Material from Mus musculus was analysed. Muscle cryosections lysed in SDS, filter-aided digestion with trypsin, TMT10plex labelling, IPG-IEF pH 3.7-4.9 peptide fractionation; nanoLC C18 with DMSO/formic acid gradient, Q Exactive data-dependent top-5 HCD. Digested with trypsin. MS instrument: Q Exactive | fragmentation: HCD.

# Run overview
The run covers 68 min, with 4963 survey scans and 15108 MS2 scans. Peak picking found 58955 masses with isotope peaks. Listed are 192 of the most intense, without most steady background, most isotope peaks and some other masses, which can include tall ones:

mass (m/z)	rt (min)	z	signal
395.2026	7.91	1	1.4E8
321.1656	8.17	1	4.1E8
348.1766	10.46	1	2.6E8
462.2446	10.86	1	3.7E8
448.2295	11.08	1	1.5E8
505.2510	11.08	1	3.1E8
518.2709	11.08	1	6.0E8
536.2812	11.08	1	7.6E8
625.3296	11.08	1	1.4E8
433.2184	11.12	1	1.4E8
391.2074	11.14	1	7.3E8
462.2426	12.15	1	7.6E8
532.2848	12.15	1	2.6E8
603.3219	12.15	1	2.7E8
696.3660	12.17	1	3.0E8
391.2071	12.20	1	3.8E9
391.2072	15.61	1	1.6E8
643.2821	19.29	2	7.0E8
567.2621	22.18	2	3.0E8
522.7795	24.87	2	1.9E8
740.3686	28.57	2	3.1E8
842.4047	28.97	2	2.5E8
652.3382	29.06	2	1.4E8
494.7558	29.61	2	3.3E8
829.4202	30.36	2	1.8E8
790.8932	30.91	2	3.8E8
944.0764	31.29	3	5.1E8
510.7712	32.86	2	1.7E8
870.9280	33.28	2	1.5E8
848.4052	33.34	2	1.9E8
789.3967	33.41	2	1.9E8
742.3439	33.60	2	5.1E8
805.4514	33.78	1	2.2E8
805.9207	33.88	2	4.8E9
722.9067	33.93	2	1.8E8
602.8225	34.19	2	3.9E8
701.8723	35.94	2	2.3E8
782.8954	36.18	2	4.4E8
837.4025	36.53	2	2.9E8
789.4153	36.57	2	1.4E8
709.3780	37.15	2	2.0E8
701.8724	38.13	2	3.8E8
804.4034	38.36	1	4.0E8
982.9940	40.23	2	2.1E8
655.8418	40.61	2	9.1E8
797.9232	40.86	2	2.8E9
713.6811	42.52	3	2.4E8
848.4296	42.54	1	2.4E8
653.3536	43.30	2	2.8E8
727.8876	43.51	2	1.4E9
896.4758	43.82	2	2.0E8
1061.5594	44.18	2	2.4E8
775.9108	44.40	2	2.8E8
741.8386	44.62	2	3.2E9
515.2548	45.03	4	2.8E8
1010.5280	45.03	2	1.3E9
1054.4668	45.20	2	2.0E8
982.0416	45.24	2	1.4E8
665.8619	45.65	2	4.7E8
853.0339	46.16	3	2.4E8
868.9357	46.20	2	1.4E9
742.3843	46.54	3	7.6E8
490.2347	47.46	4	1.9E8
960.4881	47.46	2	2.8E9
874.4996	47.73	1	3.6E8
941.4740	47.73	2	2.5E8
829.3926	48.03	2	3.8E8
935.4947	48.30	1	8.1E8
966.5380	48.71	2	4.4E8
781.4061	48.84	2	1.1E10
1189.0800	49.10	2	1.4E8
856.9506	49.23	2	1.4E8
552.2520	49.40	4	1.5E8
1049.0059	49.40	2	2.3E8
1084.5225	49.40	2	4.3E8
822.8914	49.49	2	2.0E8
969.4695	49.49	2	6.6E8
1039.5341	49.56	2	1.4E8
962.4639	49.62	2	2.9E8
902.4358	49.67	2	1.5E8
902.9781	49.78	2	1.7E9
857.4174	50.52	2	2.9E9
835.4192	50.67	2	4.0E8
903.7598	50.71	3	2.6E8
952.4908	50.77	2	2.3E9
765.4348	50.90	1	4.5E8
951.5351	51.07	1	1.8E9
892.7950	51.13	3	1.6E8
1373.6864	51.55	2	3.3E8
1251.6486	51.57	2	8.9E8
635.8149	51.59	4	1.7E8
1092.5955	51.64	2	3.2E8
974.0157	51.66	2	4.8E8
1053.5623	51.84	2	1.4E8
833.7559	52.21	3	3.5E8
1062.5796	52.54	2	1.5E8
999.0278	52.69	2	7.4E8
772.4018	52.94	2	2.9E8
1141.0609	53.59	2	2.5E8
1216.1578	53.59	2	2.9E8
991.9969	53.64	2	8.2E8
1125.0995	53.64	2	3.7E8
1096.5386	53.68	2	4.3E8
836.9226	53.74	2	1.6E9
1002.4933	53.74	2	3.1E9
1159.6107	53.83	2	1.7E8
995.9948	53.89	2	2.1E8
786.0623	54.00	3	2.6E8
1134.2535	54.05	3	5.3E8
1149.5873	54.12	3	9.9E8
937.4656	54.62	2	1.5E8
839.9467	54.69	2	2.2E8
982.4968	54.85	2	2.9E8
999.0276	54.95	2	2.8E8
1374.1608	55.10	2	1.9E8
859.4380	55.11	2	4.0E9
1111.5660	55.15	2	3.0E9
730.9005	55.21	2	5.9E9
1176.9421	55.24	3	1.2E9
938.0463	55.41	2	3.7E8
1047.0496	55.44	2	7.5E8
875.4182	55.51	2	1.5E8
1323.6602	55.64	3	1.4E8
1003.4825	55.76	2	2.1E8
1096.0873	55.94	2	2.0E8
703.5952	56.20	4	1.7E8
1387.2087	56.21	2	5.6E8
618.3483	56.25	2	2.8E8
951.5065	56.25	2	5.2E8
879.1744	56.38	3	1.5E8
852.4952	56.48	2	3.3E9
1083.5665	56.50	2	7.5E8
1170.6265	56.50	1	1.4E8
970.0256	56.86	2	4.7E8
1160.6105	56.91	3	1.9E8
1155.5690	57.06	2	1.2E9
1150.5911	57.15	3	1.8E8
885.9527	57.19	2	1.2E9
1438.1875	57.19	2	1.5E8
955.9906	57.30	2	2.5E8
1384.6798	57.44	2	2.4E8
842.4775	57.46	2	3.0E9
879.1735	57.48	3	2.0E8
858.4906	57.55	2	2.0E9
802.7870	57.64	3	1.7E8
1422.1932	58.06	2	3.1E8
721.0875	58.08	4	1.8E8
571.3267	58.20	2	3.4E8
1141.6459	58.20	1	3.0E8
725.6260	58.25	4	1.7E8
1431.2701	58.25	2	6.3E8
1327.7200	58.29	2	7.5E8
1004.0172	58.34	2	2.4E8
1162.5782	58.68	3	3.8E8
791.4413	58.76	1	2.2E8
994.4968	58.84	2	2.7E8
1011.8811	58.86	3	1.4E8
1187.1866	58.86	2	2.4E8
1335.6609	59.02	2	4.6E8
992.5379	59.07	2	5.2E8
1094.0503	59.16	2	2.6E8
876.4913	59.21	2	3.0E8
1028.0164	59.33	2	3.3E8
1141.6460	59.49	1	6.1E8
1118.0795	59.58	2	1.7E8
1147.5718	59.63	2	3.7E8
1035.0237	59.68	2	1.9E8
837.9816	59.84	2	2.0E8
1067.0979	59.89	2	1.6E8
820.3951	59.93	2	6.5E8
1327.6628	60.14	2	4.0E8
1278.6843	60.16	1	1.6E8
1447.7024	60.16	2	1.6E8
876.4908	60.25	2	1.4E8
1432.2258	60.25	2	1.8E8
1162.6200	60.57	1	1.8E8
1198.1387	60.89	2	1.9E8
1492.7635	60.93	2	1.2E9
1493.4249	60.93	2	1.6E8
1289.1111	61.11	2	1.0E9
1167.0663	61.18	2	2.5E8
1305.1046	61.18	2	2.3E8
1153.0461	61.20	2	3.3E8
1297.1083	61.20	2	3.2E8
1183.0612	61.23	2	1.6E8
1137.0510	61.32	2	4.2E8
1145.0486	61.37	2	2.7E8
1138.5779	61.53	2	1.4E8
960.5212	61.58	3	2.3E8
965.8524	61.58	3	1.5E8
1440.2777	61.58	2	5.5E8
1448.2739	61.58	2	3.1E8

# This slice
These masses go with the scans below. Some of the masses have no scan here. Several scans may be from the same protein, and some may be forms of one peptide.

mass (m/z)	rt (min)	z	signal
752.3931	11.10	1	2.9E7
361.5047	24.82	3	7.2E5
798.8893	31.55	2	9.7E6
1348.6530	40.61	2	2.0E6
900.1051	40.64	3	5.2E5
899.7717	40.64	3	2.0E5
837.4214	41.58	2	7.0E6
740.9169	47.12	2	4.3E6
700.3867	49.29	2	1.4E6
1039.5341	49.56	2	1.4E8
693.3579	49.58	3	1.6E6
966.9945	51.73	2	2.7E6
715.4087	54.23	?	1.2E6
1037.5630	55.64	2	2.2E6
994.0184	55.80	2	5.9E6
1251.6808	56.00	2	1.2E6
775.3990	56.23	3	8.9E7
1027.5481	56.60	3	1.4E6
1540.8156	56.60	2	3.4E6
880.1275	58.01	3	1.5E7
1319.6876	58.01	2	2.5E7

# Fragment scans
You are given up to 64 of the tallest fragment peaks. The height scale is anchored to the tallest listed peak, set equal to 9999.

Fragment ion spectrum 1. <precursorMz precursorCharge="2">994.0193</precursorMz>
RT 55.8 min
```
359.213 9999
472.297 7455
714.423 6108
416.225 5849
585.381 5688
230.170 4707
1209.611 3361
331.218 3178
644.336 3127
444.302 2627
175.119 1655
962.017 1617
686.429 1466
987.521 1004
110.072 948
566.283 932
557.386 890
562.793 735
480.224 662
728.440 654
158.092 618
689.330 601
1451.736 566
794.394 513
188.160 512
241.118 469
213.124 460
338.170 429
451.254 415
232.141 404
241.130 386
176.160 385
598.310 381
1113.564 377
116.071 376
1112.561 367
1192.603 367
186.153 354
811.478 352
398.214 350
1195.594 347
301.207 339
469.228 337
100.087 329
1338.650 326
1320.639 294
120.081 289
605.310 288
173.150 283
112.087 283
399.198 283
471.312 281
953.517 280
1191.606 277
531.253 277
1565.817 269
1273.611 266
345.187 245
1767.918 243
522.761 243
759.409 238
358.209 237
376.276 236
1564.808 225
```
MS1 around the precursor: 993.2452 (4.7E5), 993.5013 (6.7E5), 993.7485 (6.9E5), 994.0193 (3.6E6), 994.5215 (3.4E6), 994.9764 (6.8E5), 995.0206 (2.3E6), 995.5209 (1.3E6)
Top candidate: (+229.16)-EILEPPE(+14.02)IDLDASM(+15.99)R
Conf.: about even
Other possibilities: (+229.16)-EILEPPEID(+14.02)LDASM(+15.99)R (less likely); (+229.16)-EILEPPEIDLD(+14.02)ASM(+15.99)R (less likely)
Matched peaks under the best match:
m/z 112.087: immonium R-17
m/z 158.092: y1-17
m/z 175.119: y1
m/z 213.124: int PE(+14.02)-28
m/z 230.170: whole tag
m/z 241.118: int PE(+14.02)
m/z 331.218: a1
m/z 338.170: int PPE(+14.02)
m/z 345.187: y3-64
m/z 359.213: b1
m/z 416.225: y4-64
m/z 444.302: a2
m/z 451.254: int PPE(+14.02)I
m/z 469.228: int PE(+14.02)ID
m/z 472.297: b2
m/z 480.224: y4
m/z 531.253: y9-18^2+
m/z 557.386: a3
m/z 566.283: int PPE(+14.02)ID
m/z 585.381: b3
m/z 644.336: y6-64
m/z 686.429: a4
m/z 714.423: b4
m/z 811.478: b5
m/z 962.017: p-64^2+
m/z 1112.561: y10-64
m/z 1113.564: y10-64 M+1
m/z 1209.611: y11-64
m/z 1273.611: y11
m/z 1338.650: y12-64
m/z 1451.736: y13-64

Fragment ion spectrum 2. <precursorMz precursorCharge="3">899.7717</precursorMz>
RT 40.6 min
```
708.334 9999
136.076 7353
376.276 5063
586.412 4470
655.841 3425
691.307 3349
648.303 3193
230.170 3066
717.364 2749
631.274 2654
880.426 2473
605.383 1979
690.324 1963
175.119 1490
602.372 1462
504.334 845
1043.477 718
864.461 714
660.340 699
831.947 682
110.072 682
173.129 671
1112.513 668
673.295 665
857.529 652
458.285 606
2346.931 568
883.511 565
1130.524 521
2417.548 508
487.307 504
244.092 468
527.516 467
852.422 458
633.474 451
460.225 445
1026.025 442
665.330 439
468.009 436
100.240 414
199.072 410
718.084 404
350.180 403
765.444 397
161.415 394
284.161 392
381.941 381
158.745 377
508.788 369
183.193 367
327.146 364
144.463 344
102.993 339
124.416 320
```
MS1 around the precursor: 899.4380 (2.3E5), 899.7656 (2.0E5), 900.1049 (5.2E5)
Top candidate: (+229.16)-K(+100.02)DSGYYSLTAENSSGSDTQK(+229.16) via the M+1 peak
Conf.: highly likely
Other possibilities: none close
Matched peaks:
m/z 136.076: immonium Y
m/z 230.170: whole tag
m/z 244.092: int EN
m/z 350.180: b4-18^2+
m/z 376.276: y1
m/z 458.285: b1
m/z 487.307: y2-17
m/z 504.334: y2
m/z 605.383: y3
m/z 660.340: b3
m/z 717.364: b4
m/z 864.461: y6
m/z 880.426: b5
m/z 1043.477: b6
m/z 1112.513: b7-18
m/z 1130.524: b7

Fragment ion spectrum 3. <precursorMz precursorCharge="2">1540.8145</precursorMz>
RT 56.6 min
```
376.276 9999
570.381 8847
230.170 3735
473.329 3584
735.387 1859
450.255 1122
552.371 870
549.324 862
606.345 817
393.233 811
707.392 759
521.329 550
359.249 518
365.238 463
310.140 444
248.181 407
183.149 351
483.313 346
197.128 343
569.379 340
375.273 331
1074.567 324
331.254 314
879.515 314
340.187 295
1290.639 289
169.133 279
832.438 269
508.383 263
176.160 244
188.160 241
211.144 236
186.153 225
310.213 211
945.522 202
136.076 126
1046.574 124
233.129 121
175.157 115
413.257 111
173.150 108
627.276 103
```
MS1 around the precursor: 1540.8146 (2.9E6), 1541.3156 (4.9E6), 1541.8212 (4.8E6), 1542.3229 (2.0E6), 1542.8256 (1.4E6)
Top candidate: (+229.16)-YGVGEPLESEPVLAVDPYGPPDPPK(+229.16)
Conf.: almost certain
Other possibilities: none close
Matched peaks:
m/z 136.076: immonium Y
m/z 169.133: int PV-28
m/z 183.149: int PL-28
m/z 197.128: int PV
m/z 211.144: int PL
m/z 230.170: whole tag
m/z 310.140: int PPD
m/z 310.213: int PVL
m/z 340.187: int EPL
m/z 359.249: y1-17
m/z 365.238: a1
m/z 376.276: y1
m/z 393.233: b1
m/z 450.255: b2
m/z 473.329: y2
m/z 521.329: a3
m/z 549.324: b3
m/z 552.371: y3-18
m/z 570.381: y3
m/z 606.345: b4
m/z 627.276: int PYGPPD
m/z 707.392: a5
m/z 735.387: b5
m/z 832.438: b6
m/z 879.515: y6
m/z 945.522: b7
m/z 1046.574: a8
m/z 1074.567: b8
m/z 1290.639: b10

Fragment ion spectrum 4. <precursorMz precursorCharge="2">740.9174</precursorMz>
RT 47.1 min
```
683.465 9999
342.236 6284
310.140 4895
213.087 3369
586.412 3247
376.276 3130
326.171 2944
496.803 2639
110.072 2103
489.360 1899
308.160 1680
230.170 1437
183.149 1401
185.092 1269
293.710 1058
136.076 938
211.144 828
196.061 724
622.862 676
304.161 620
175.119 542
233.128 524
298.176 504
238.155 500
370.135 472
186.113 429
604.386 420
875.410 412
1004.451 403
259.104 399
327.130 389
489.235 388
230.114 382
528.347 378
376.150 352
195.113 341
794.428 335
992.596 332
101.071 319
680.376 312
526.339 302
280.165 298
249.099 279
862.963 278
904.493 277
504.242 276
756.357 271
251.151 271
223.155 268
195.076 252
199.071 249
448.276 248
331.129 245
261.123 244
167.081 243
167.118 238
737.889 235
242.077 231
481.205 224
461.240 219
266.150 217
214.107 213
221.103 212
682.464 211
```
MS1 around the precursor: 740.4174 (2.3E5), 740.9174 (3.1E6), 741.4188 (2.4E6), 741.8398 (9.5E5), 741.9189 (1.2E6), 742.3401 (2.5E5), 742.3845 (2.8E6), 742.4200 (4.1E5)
Top candidate: DPIYPPDPPIK(+229.16)
Conf.: almost certain
Other possibilities: none close
Matched peaks:
m/z 136.076: immonium Y
m/z 167.118: int PP-28
m/z 183.149: int PI-28
m/z 185.092: a2
m/z 195.076: b2-18
m/z 195.113: int PP
m/z 211.144: int PI
m/z 213.087: b2
m/z 230.170: whole tag
m/z 233.128: int YP-28
m/z 261.123: int YP
m/z 298.176: a3
m/z 308.160: b3-18
m/z 310.140: int PPD
m/z 326.171: b3
m/z 376.276: y1
m/z 448.276: y6^2+
m/z 461.240: a4
m/z 489.235: b4
m/z 489.360: y2
m/z 496.803: y7^2+
m/z 504.242: int PPDPP
m/z 586.412: y3
m/z 683.465: y4
m/z 992.596: y7

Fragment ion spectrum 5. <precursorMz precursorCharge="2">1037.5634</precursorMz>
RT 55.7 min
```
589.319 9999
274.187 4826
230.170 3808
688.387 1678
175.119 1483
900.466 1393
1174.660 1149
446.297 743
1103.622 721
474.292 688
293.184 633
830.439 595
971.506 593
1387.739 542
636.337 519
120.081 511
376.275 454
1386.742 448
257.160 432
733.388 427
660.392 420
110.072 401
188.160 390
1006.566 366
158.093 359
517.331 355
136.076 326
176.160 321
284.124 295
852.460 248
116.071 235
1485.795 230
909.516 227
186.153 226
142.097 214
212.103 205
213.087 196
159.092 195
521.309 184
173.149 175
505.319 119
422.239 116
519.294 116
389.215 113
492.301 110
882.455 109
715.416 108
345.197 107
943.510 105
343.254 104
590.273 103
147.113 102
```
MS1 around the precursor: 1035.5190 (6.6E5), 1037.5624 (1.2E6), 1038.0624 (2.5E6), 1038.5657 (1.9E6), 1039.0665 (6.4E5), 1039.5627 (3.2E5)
Top candidate: (+229.16)-PFDVPDAPPPPNIVDVR
Conf.: almost certain
Other possibilities: none close
Matched peaks:
m/z 120.081: immonium F
m/z 158.093: y1-17
m/z 175.119: y1
m/z 212.103: int PN
m/z 213.087: int PD
m/z 230.170: whole tag
m/z 257.160: y2-17
m/z 274.187: y2
m/z 284.124: int PDA
m/z 389.215: y3
m/z 422.239: int PPNI
m/z 446.297: a2
m/z 474.292: b2
m/z 519.294: int PPPNI
m/z 521.309: int PPNIV
m/z 589.319: b3
m/z 636.337: y12-18^2+
m/z 660.392: a4
m/z 688.387: b4
m/z 715.416: y6
m/z 882.455: b6-18
m/z 900.466: b6
m/z 909.516: y8
m/z 943.510: a7
m/z 971.506: b7
m/z 1006.566: y9
m/z 1103.622: y10
m/z 1174.660: y11
m/z 1386.742: y13
m/z 1387.739: y13 M+1
m/z 1485.795: y14

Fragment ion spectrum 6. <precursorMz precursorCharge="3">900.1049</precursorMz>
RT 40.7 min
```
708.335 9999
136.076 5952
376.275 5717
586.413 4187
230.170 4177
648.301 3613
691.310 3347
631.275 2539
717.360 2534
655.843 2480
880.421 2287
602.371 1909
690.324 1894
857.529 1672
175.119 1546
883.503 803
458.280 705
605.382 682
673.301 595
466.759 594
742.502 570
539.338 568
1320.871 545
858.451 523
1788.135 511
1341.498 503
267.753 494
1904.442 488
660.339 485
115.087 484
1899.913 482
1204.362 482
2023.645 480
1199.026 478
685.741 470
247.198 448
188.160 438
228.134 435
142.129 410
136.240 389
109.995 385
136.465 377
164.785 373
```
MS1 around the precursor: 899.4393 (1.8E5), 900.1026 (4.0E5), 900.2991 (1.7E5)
Top candidate: (+229.16)-K(+100.02)DSGYYSLTAENSSGSDTQK(+229.16) via the M+2 peak
Conf.: about even
Other possibilities: none close
Matched peaks:
m/z 136.076: immonium Y
m/z 230.170: whole tag
m/z 376.275: y1
m/z 458.280: b1
m/z 605.382: y3
m/z 660.339: b3
m/z 717.360: b4
m/z 880.421: b5

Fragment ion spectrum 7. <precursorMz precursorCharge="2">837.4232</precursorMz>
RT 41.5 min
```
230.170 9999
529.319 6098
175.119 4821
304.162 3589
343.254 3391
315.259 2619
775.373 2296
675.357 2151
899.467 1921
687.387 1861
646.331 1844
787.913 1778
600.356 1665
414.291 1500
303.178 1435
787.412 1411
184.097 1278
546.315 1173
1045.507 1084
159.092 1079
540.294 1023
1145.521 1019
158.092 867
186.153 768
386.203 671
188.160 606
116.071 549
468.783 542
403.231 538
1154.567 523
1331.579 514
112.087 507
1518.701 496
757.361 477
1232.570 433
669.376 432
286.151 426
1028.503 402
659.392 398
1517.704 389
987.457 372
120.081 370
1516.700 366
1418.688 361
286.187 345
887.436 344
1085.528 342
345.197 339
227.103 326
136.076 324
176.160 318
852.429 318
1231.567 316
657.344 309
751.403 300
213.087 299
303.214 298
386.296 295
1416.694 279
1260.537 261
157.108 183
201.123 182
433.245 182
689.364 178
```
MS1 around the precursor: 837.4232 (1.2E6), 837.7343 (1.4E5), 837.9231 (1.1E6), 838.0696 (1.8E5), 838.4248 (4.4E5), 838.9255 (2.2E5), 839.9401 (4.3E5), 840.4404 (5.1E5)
Top candidate: (+229.16)-IADASPDEGWK(+100.02)R
Conf.: highly likely
Other possibilities: none close
Matched peaks:
m/z 112.087: immonium R-17
m/z 157.108: y1-18
m/z 158.092: y1-17
m/z 159.092: immonium W
m/z 175.119: y1
m/z 213.087: int PD
m/z 230.170: whole tag
m/z 315.259: a1
m/z 343.254: b1
m/z 386.203: y2-17
m/z 386.296: a2
m/z 403.231: y2
m/z 414.291: b2
m/z 529.319: b3
m/z 600.356: b4
m/z 646.331: y4
m/z 659.392: a5
m/z 669.376: b5-18
m/z 687.387: b5
m/z 757.361: y5-18
m/z 775.373: y5
m/z 899.467: b7
m/z 987.457: y7
m/z 1028.503: b8
m/z 1085.528: b9
m/z 1145.521: y9
m/z 1331.579: y11

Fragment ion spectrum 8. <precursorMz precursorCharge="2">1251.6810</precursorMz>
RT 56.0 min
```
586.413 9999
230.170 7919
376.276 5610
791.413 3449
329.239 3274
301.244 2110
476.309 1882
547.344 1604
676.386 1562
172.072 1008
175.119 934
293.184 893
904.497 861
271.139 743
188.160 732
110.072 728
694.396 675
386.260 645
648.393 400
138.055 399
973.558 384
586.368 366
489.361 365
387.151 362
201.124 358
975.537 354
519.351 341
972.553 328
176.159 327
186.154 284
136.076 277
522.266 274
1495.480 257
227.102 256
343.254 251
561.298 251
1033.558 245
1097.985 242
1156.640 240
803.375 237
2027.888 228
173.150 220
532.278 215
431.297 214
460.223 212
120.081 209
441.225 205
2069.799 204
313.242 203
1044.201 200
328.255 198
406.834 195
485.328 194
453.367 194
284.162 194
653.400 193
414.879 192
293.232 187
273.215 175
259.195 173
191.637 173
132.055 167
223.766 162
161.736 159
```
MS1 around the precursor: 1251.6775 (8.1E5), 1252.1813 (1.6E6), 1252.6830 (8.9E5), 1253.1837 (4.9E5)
Top candidate: (+229.16)-VFAEN(+0.98)LAGLSNPSPSSDPIK(+229.16)
Conf.: almost certain
Other possibilities: none close
Matched peaks:
m/z 120.081: immonium F
m/z 201.124: int LS
m/z 230.170: whole tag
m/z 301.244: a1
m/z 329.239: b1
m/z 376.276: y1
m/z 387.151: int PSSD
m/z 476.309: b2
m/z 489.361: y2
m/z 519.351: a3
m/z 547.344: b3
m/z 586.413: y3
m/z 648.393: a4
m/z 676.386: b4
m/z 791.413: b5
m/z 904.497: b6
m/z 972.553: y7
m/z 973.558: y7 M+1
m/z 975.537: b7
m/z 1156.640: y9

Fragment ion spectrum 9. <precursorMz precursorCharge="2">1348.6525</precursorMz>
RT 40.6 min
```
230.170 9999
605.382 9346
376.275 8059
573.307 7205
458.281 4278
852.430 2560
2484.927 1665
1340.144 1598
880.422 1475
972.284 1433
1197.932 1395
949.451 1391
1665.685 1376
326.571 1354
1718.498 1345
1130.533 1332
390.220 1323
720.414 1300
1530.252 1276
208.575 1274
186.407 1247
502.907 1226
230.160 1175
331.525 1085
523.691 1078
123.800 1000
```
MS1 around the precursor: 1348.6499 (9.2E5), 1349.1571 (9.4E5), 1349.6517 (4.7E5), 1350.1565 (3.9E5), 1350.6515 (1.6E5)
Top candidate: (+229.16)-K(+100.02)DSGYYSLTAENSSGSDTQK(+229.16)
Conf.: about even
Other possibilities: none close
Matched peaks:
m/z 230.170: whole tag
m/z 376.275: y1
m/z 458.281: b1
m/z 573.307: b2
m/z 605.382: y3
m/z 720.414: y4
m/z 852.430: a5
m/z 880.422: b5
m/z 1130.533: b7
m/z 1340.144: p-17^2+

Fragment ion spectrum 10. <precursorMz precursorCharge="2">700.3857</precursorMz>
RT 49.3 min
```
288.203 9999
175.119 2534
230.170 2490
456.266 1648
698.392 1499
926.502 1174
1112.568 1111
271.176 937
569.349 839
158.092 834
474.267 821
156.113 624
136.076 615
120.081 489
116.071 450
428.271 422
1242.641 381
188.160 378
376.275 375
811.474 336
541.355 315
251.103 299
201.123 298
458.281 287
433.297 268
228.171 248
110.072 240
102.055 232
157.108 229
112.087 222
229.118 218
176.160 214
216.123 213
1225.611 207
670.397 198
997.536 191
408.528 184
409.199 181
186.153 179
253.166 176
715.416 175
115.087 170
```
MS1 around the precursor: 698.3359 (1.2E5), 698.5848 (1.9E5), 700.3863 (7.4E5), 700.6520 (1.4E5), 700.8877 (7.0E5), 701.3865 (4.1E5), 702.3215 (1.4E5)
Top candidate: (+229.16)-PEIELDADLR
Conf.: almost certain
Other possibilities: none close
Matched peaks:
m/z 102.055: immonium E
m/z 112.087: immonium R-17
m/z 157.108: y1-18
m/z 158.092: y1-17
m/z 175.119: y1
m/z 201.123: int LD-28
m/z 229.118: int LD
m/z 230.170: whole tag
m/z 271.176: y2-17
m/z 288.203: y2
m/z 428.271: a2
m/z 456.266: b2
m/z 474.267: y4
m/z 541.355: a3
m/z 569.349: b3
m/z 670.397: a4
m/z 698.392: b4
m/z 811.474: b5
m/z 926.502: b6
m/z 997.536: b7
m/z 1112.568: b8

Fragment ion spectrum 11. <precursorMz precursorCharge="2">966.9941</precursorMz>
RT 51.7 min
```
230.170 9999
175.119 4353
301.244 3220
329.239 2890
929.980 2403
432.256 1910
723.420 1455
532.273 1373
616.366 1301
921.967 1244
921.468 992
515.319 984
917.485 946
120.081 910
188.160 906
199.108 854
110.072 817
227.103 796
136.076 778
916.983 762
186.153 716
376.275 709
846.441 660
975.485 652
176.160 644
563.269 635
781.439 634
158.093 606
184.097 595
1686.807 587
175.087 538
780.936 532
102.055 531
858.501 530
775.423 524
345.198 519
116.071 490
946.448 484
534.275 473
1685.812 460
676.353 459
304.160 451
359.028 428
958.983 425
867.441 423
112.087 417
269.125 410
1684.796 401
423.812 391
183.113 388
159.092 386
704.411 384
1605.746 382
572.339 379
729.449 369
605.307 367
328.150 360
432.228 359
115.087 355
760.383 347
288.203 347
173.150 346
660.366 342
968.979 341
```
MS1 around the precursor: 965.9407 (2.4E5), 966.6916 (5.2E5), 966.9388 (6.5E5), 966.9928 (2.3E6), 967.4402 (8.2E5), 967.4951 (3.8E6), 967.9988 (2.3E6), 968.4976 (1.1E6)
Top candidate: (+229.16)-VWTIEEGELDK(+100.02)ER
Conf.: highly likely
Other possibilities: none close
Matched peaks:
m/z 102.055: immonium E
m/z 112.087: immonium R-17
m/z 158.093: y1-17
m/z 159.092: immonium W
m/z 175.119: y1
m/z 230.170: whole tag
m/z 301.244: a1
m/z 304.160: y2
m/z 329.239: b1
m/z 515.319: b2
m/z 532.273: y3
m/z 616.366: b3
m/z 729.449: b4
m/z 760.383: y5
m/z 946.448: y7

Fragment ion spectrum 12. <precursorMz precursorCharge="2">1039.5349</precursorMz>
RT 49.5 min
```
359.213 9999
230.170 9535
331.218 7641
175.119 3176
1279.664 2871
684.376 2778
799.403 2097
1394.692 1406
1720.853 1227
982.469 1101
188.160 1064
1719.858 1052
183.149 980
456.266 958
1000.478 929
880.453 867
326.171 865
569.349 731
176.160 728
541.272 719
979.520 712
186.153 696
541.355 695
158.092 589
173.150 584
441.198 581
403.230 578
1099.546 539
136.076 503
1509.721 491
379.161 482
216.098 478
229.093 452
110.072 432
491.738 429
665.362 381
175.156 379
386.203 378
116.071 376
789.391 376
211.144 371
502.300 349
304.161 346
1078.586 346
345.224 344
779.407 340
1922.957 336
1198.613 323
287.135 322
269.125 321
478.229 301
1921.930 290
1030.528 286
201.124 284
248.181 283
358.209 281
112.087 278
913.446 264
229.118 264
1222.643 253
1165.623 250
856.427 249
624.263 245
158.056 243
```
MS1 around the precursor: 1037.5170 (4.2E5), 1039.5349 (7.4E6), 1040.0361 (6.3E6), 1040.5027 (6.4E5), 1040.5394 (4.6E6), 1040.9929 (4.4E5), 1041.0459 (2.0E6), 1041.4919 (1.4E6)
Top candidate: (+229.16)-EPLDDGGSVVTNYVVER
Conf.: almost certain
Other possibilities: none close
Matched peaks:
m/z 112.087: immonium R-17
m/z 136.076: immonium Y
m/z 158.092: y1-17
m/z 175.119: y1
m/z 183.149: int PL-28
m/z 201.124: int VT
m/z 211.144: int PL
m/z 216.098: int TN
m/z 229.118: int LD
m/z 230.170: whole tag
m/z 287.135: y2-17
m/z 304.161: y2
m/z 326.171: int PLD
m/z 331.218: a1
m/z 359.213: b1
m/z 379.161: int TNY
m/z 386.203: y3-17
m/z 403.230: y3
m/z 441.198: int PLDD
m/z 456.266: b2
m/z 478.229: int VTNY
m/z 502.300: y4
m/z 541.355: a3
m/z 569.349: b3
m/z 665.362: y5
m/z 684.376: b4
m/z 779.407: y6
m/z 799.403: b5
m/z 856.427: b6
m/z 880.453: y7
m/z 913.446: b7
m/z 979.520: y8
m/z 982.469: b8-18
m/z 1000.478: b8
m/z 1030.528: p-18^2+
m/z 1078.586: y9
m/z 1099.546: b9
m/z 1165.623: y10
m/z 1198.613: b10
m/z 1222.643: y11
m/z 1279.664: y12
m/z 1394.692: y13
m/z 1509.721: y14
m/z 1719.858: y16
m/z 1720.853: y16 M+1

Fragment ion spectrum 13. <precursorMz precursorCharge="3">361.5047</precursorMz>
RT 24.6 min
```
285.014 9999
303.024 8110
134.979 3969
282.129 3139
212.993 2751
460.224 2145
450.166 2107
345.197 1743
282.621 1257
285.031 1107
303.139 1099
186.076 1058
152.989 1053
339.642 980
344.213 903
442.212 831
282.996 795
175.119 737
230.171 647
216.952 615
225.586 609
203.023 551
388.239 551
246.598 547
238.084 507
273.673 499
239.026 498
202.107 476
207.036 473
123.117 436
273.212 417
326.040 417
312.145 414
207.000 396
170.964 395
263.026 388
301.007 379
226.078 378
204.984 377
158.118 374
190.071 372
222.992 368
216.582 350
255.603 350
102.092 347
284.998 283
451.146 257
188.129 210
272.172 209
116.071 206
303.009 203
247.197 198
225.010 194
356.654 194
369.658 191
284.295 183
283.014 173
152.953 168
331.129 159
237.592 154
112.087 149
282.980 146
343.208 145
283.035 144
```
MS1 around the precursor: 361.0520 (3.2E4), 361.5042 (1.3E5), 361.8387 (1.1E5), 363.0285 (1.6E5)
Top candidate: (+229.16)-DDLEAPR and a calcium ion in place of two protons (+37.947 Da), position not fixed by the fragments
Conf.: about even
Other possibilities: none close
Matched peaks:
m/z 112.087: immonium R-17
m/z 175.119: y1
m/z 230.171: whole tag
m/z 246.598: y4-18^2+
m/z 255.603: y4^2+
m/z 272.172: y2
m/z 303.139: y5-18^2+
m/z 312.145: y5^2+
m/z 343.208: y3
m/z 345.197: b1
m/z 369.658: y6^2+
m/z 442.212: b2-18
m/z 460.224: b2

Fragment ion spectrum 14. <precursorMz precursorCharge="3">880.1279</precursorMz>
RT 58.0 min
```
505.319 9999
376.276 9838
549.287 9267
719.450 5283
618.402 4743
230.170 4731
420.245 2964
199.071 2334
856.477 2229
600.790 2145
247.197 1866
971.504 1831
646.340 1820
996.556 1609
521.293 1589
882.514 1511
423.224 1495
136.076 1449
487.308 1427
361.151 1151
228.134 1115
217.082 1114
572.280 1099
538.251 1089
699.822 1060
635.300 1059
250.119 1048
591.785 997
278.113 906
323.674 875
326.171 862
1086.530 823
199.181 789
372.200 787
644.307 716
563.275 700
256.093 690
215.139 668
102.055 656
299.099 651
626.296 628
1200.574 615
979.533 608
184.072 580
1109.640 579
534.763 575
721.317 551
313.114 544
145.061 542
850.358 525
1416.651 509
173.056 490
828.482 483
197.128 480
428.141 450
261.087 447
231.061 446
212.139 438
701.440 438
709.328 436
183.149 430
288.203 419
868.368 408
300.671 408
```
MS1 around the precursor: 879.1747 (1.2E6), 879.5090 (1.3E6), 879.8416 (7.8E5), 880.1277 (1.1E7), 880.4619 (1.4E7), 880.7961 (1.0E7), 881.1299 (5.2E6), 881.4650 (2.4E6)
Top candidate: (+229.16)-W(+3.99)EPPLDDGGSEIINYTLEK(+229.16)
Conf.: highly likely
Other possibilities: none close
Matched peaks:
m/z 102.055: immonium E
m/z 136.076: immonium Y
m/z 145.061: int GS
m/z 173.056: int DG
m/z 197.128: int TL-18
m/z 199.071: int SE-18
m/z 215.139: int TL
m/z 217.082: int SE
m/z 228.134: int IN
m/z 230.170: whole tag
m/z 231.061: int DD
m/z 250.119: int NY-28
m/z 278.113: int NY
m/z 326.171: int PLD
m/z 376.276: y1
m/z 420.245: b1
m/z 423.224: int PPLD
m/z 487.308: y2-18
m/z 505.319: y2
m/z 521.293: a2
m/z 538.251: int PPLDD
m/z 549.287: b2
m/z 618.402: y3
m/z 646.340: b3
m/z 701.440: y4-18
m/z 719.450: y4
m/z 828.482: a5
m/z 856.477: b5
m/z 882.514: y5
m/z 971.504: b6
m/z 979.533: y6-17
m/z 996.556: y6
m/z 1086.530: b7
m/z 1109.640: y7
m/z 1200.574: b9
m/z 1416.651: b11

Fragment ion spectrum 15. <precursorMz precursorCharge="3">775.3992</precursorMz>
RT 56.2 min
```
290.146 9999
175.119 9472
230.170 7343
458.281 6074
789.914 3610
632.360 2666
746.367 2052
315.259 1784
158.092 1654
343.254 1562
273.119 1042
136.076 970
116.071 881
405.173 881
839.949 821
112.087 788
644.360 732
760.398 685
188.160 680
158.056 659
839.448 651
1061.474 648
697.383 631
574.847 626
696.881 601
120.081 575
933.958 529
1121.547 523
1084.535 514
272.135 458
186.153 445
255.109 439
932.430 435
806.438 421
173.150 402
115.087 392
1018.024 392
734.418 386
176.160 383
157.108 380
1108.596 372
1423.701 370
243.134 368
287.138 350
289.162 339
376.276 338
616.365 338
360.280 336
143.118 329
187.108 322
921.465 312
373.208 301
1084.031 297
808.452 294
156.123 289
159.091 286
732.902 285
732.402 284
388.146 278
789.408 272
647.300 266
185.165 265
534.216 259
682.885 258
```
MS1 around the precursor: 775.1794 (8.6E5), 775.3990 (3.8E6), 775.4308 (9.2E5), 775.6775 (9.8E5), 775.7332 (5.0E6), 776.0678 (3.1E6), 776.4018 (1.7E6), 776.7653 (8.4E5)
Top candidate: (+229.16)-IDWFK(+229.16)DEADVLEDDR
Conf.: almost certain
Other possibilities: none close
Matched peaks:
m/z 112.087: immonium R-17
m/z 120.081: immonium F
m/z 157.108: y1-18
m/z 158.092: y1-17
m/z 159.091: immonium W
m/z 175.119: y1
m/z 230.170: whole tag
m/z 243.134: int LE
m/z 272.135: y2-18
m/z 273.119: y2-17
m/z 290.146: y2
m/z 315.259: a1
m/z 343.254: b1
m/z 388.146: y3-17
m/z 405.173: y3
m/z 458.281: b2
m/z 534.216: y4
m/z 574.847: b5^2+
m/z 616.365: a3
m/z 632.360: b6^2+
m/z 644.360: b3
m/z 647.300: y5
m/z 696.881: b7^2+
m/z 697.383: b7^2+ M+1
m/z 732.402: b8^2+
m/z 732.902: b8^2+ M+1
m/z 746.367: y6
m/z 789.914: b9^2+
m/z 806.438: int DWFK(+229.16)
m/z 839.448: b10^2+
m/z 839.949: b10^2+ M+1
m/z 932.430: y8
m/z 933.958: y13^2+
m/z 1018.024: b13^2+
m/z 1061.474: y9

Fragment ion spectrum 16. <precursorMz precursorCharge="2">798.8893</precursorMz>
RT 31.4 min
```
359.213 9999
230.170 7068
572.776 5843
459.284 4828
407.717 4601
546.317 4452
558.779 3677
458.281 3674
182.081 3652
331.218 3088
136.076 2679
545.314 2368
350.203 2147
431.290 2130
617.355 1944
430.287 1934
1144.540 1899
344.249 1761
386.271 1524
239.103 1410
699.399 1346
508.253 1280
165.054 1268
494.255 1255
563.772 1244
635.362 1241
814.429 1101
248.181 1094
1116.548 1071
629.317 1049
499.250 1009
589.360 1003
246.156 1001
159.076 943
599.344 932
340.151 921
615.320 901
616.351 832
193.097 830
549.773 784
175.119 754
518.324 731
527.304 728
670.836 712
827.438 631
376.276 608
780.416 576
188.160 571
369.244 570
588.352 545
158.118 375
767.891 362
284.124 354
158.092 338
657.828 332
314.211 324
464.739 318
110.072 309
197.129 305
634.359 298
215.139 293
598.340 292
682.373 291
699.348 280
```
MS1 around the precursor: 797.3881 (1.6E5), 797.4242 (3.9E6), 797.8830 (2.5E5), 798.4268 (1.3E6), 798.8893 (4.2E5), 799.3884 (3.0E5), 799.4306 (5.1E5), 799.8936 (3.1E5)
Top candidate: (+229.16)-RPTDDGGSEITGY
Conf.: almost certain
Other possibilities: none close
Matched peaks:
m/z 136.076: immonium Y
m/z 182.081: y1
m/z 230.170: whole tag
m/z 239.103: y2
m/z 340.151: y3
m/z 386.271: b1
m/z 464.739: b7^2+
m/z 499.250: b8-18^2+
m/z 508.253: b8^2+
m/z 563.772: b9-18^2+
m/z 572.776: b9^2+
m/z 629.317: b10^2+
m/z 670.836: b11-18^2+
m/z 682.373: b4-17
m/z 699.348: b12-18^2+
m/z 699.399: b4
m/z 814.429: b5
m/z 1116.548: a9
m/z 1144.540: b9

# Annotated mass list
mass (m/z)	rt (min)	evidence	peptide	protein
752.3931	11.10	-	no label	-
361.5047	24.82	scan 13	(+229.16)-DDLEAPR plus a calcium ion in place of two protons (+37.947 Da), site not determined (only a guess)	Ttn, if the peptide is right
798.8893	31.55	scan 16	(+229.16)-RPTDDGGSEITGY	Ttn
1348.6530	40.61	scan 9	(+229.16)-K(+100.02)DSGYYSLTAENSSGSDTQK(+229.16) (only a guess)	Ttn, if the peptide is right
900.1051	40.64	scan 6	(+229.16)-K(+100.02)DSGYYSLTAENSSGSDTQK(+229.16) via the M+2 peak (only a guess)	Ttn, if the peptide is right
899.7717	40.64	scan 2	(+229.16)-K(+100.02)DSGYYSLTAENSSGSDTQK(+229.16) via the M+1 peak	Ttn
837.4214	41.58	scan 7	(+229.16)-IADASPDEGWK(+100.02)R	Ttn
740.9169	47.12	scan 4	DPIYPPDPPIK(+229.16)	Ttn
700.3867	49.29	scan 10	(+229.16)-PEIELDADLR	Ttn
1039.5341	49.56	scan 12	(+229.16)-EPLDDGGSVVTNYVVER	Ttn
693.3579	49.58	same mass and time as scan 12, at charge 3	(+229.16)-EPLDDGGSVVTNYVVER	Ttn
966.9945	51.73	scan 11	(+229.16)-VWTIEEGELDK(+100.02)ER	Ttn
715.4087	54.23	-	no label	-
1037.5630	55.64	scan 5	(+229.16)-PFDVPDAPPPPNIVDVR	Ttn
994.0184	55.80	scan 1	(+229.16)-EILEPPE(+14.02)IDLDASM(+15.99)R (site uncertain)	Ttn
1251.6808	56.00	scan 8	(+229.16)-VFAEN(+0.98)LAGLSNPSPSSDPIK(+229.16)	Ttn
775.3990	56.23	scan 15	(+229.16)-IDWFK(+229.16)DEADVLEDDR	Ttn
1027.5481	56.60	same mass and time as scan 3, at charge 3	(+229.16)-YGVGEPLESEPVLAVDPYGPPDPPK(+229.16)	Ttn
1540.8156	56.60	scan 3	(+229.16)-YGVGEPLESEPVLAVDPYGPPDPPK(+229.16)	Ttn
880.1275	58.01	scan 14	(+229.16)-W(+3.99)EPPLDDGGSEIINYTLEK(+229.16)	Ttn
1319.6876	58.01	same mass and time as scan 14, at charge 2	(+229.16)-W(+3.99)EPPLDDGGSEIINYTLEK(+229.16)	Ttn

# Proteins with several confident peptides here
- Scans 1, 2, 3, 4, 5, 7, 8, 10, 11, 12, 14, 15 and 16: 13 peptides of Titin (Ttn, A2ASS6). These scans cover residues 16611-16629, 16926-16938, 17796-17806, 18639-18653, 19121-19137, 19566-19585, 20328-20339, 20388-20402, 20753-20772, 21961-21977, 22383-22395, 23424-23448 and 23647-23656 of its 35213 residues. Scans 6, 9 and 13 may belong here too.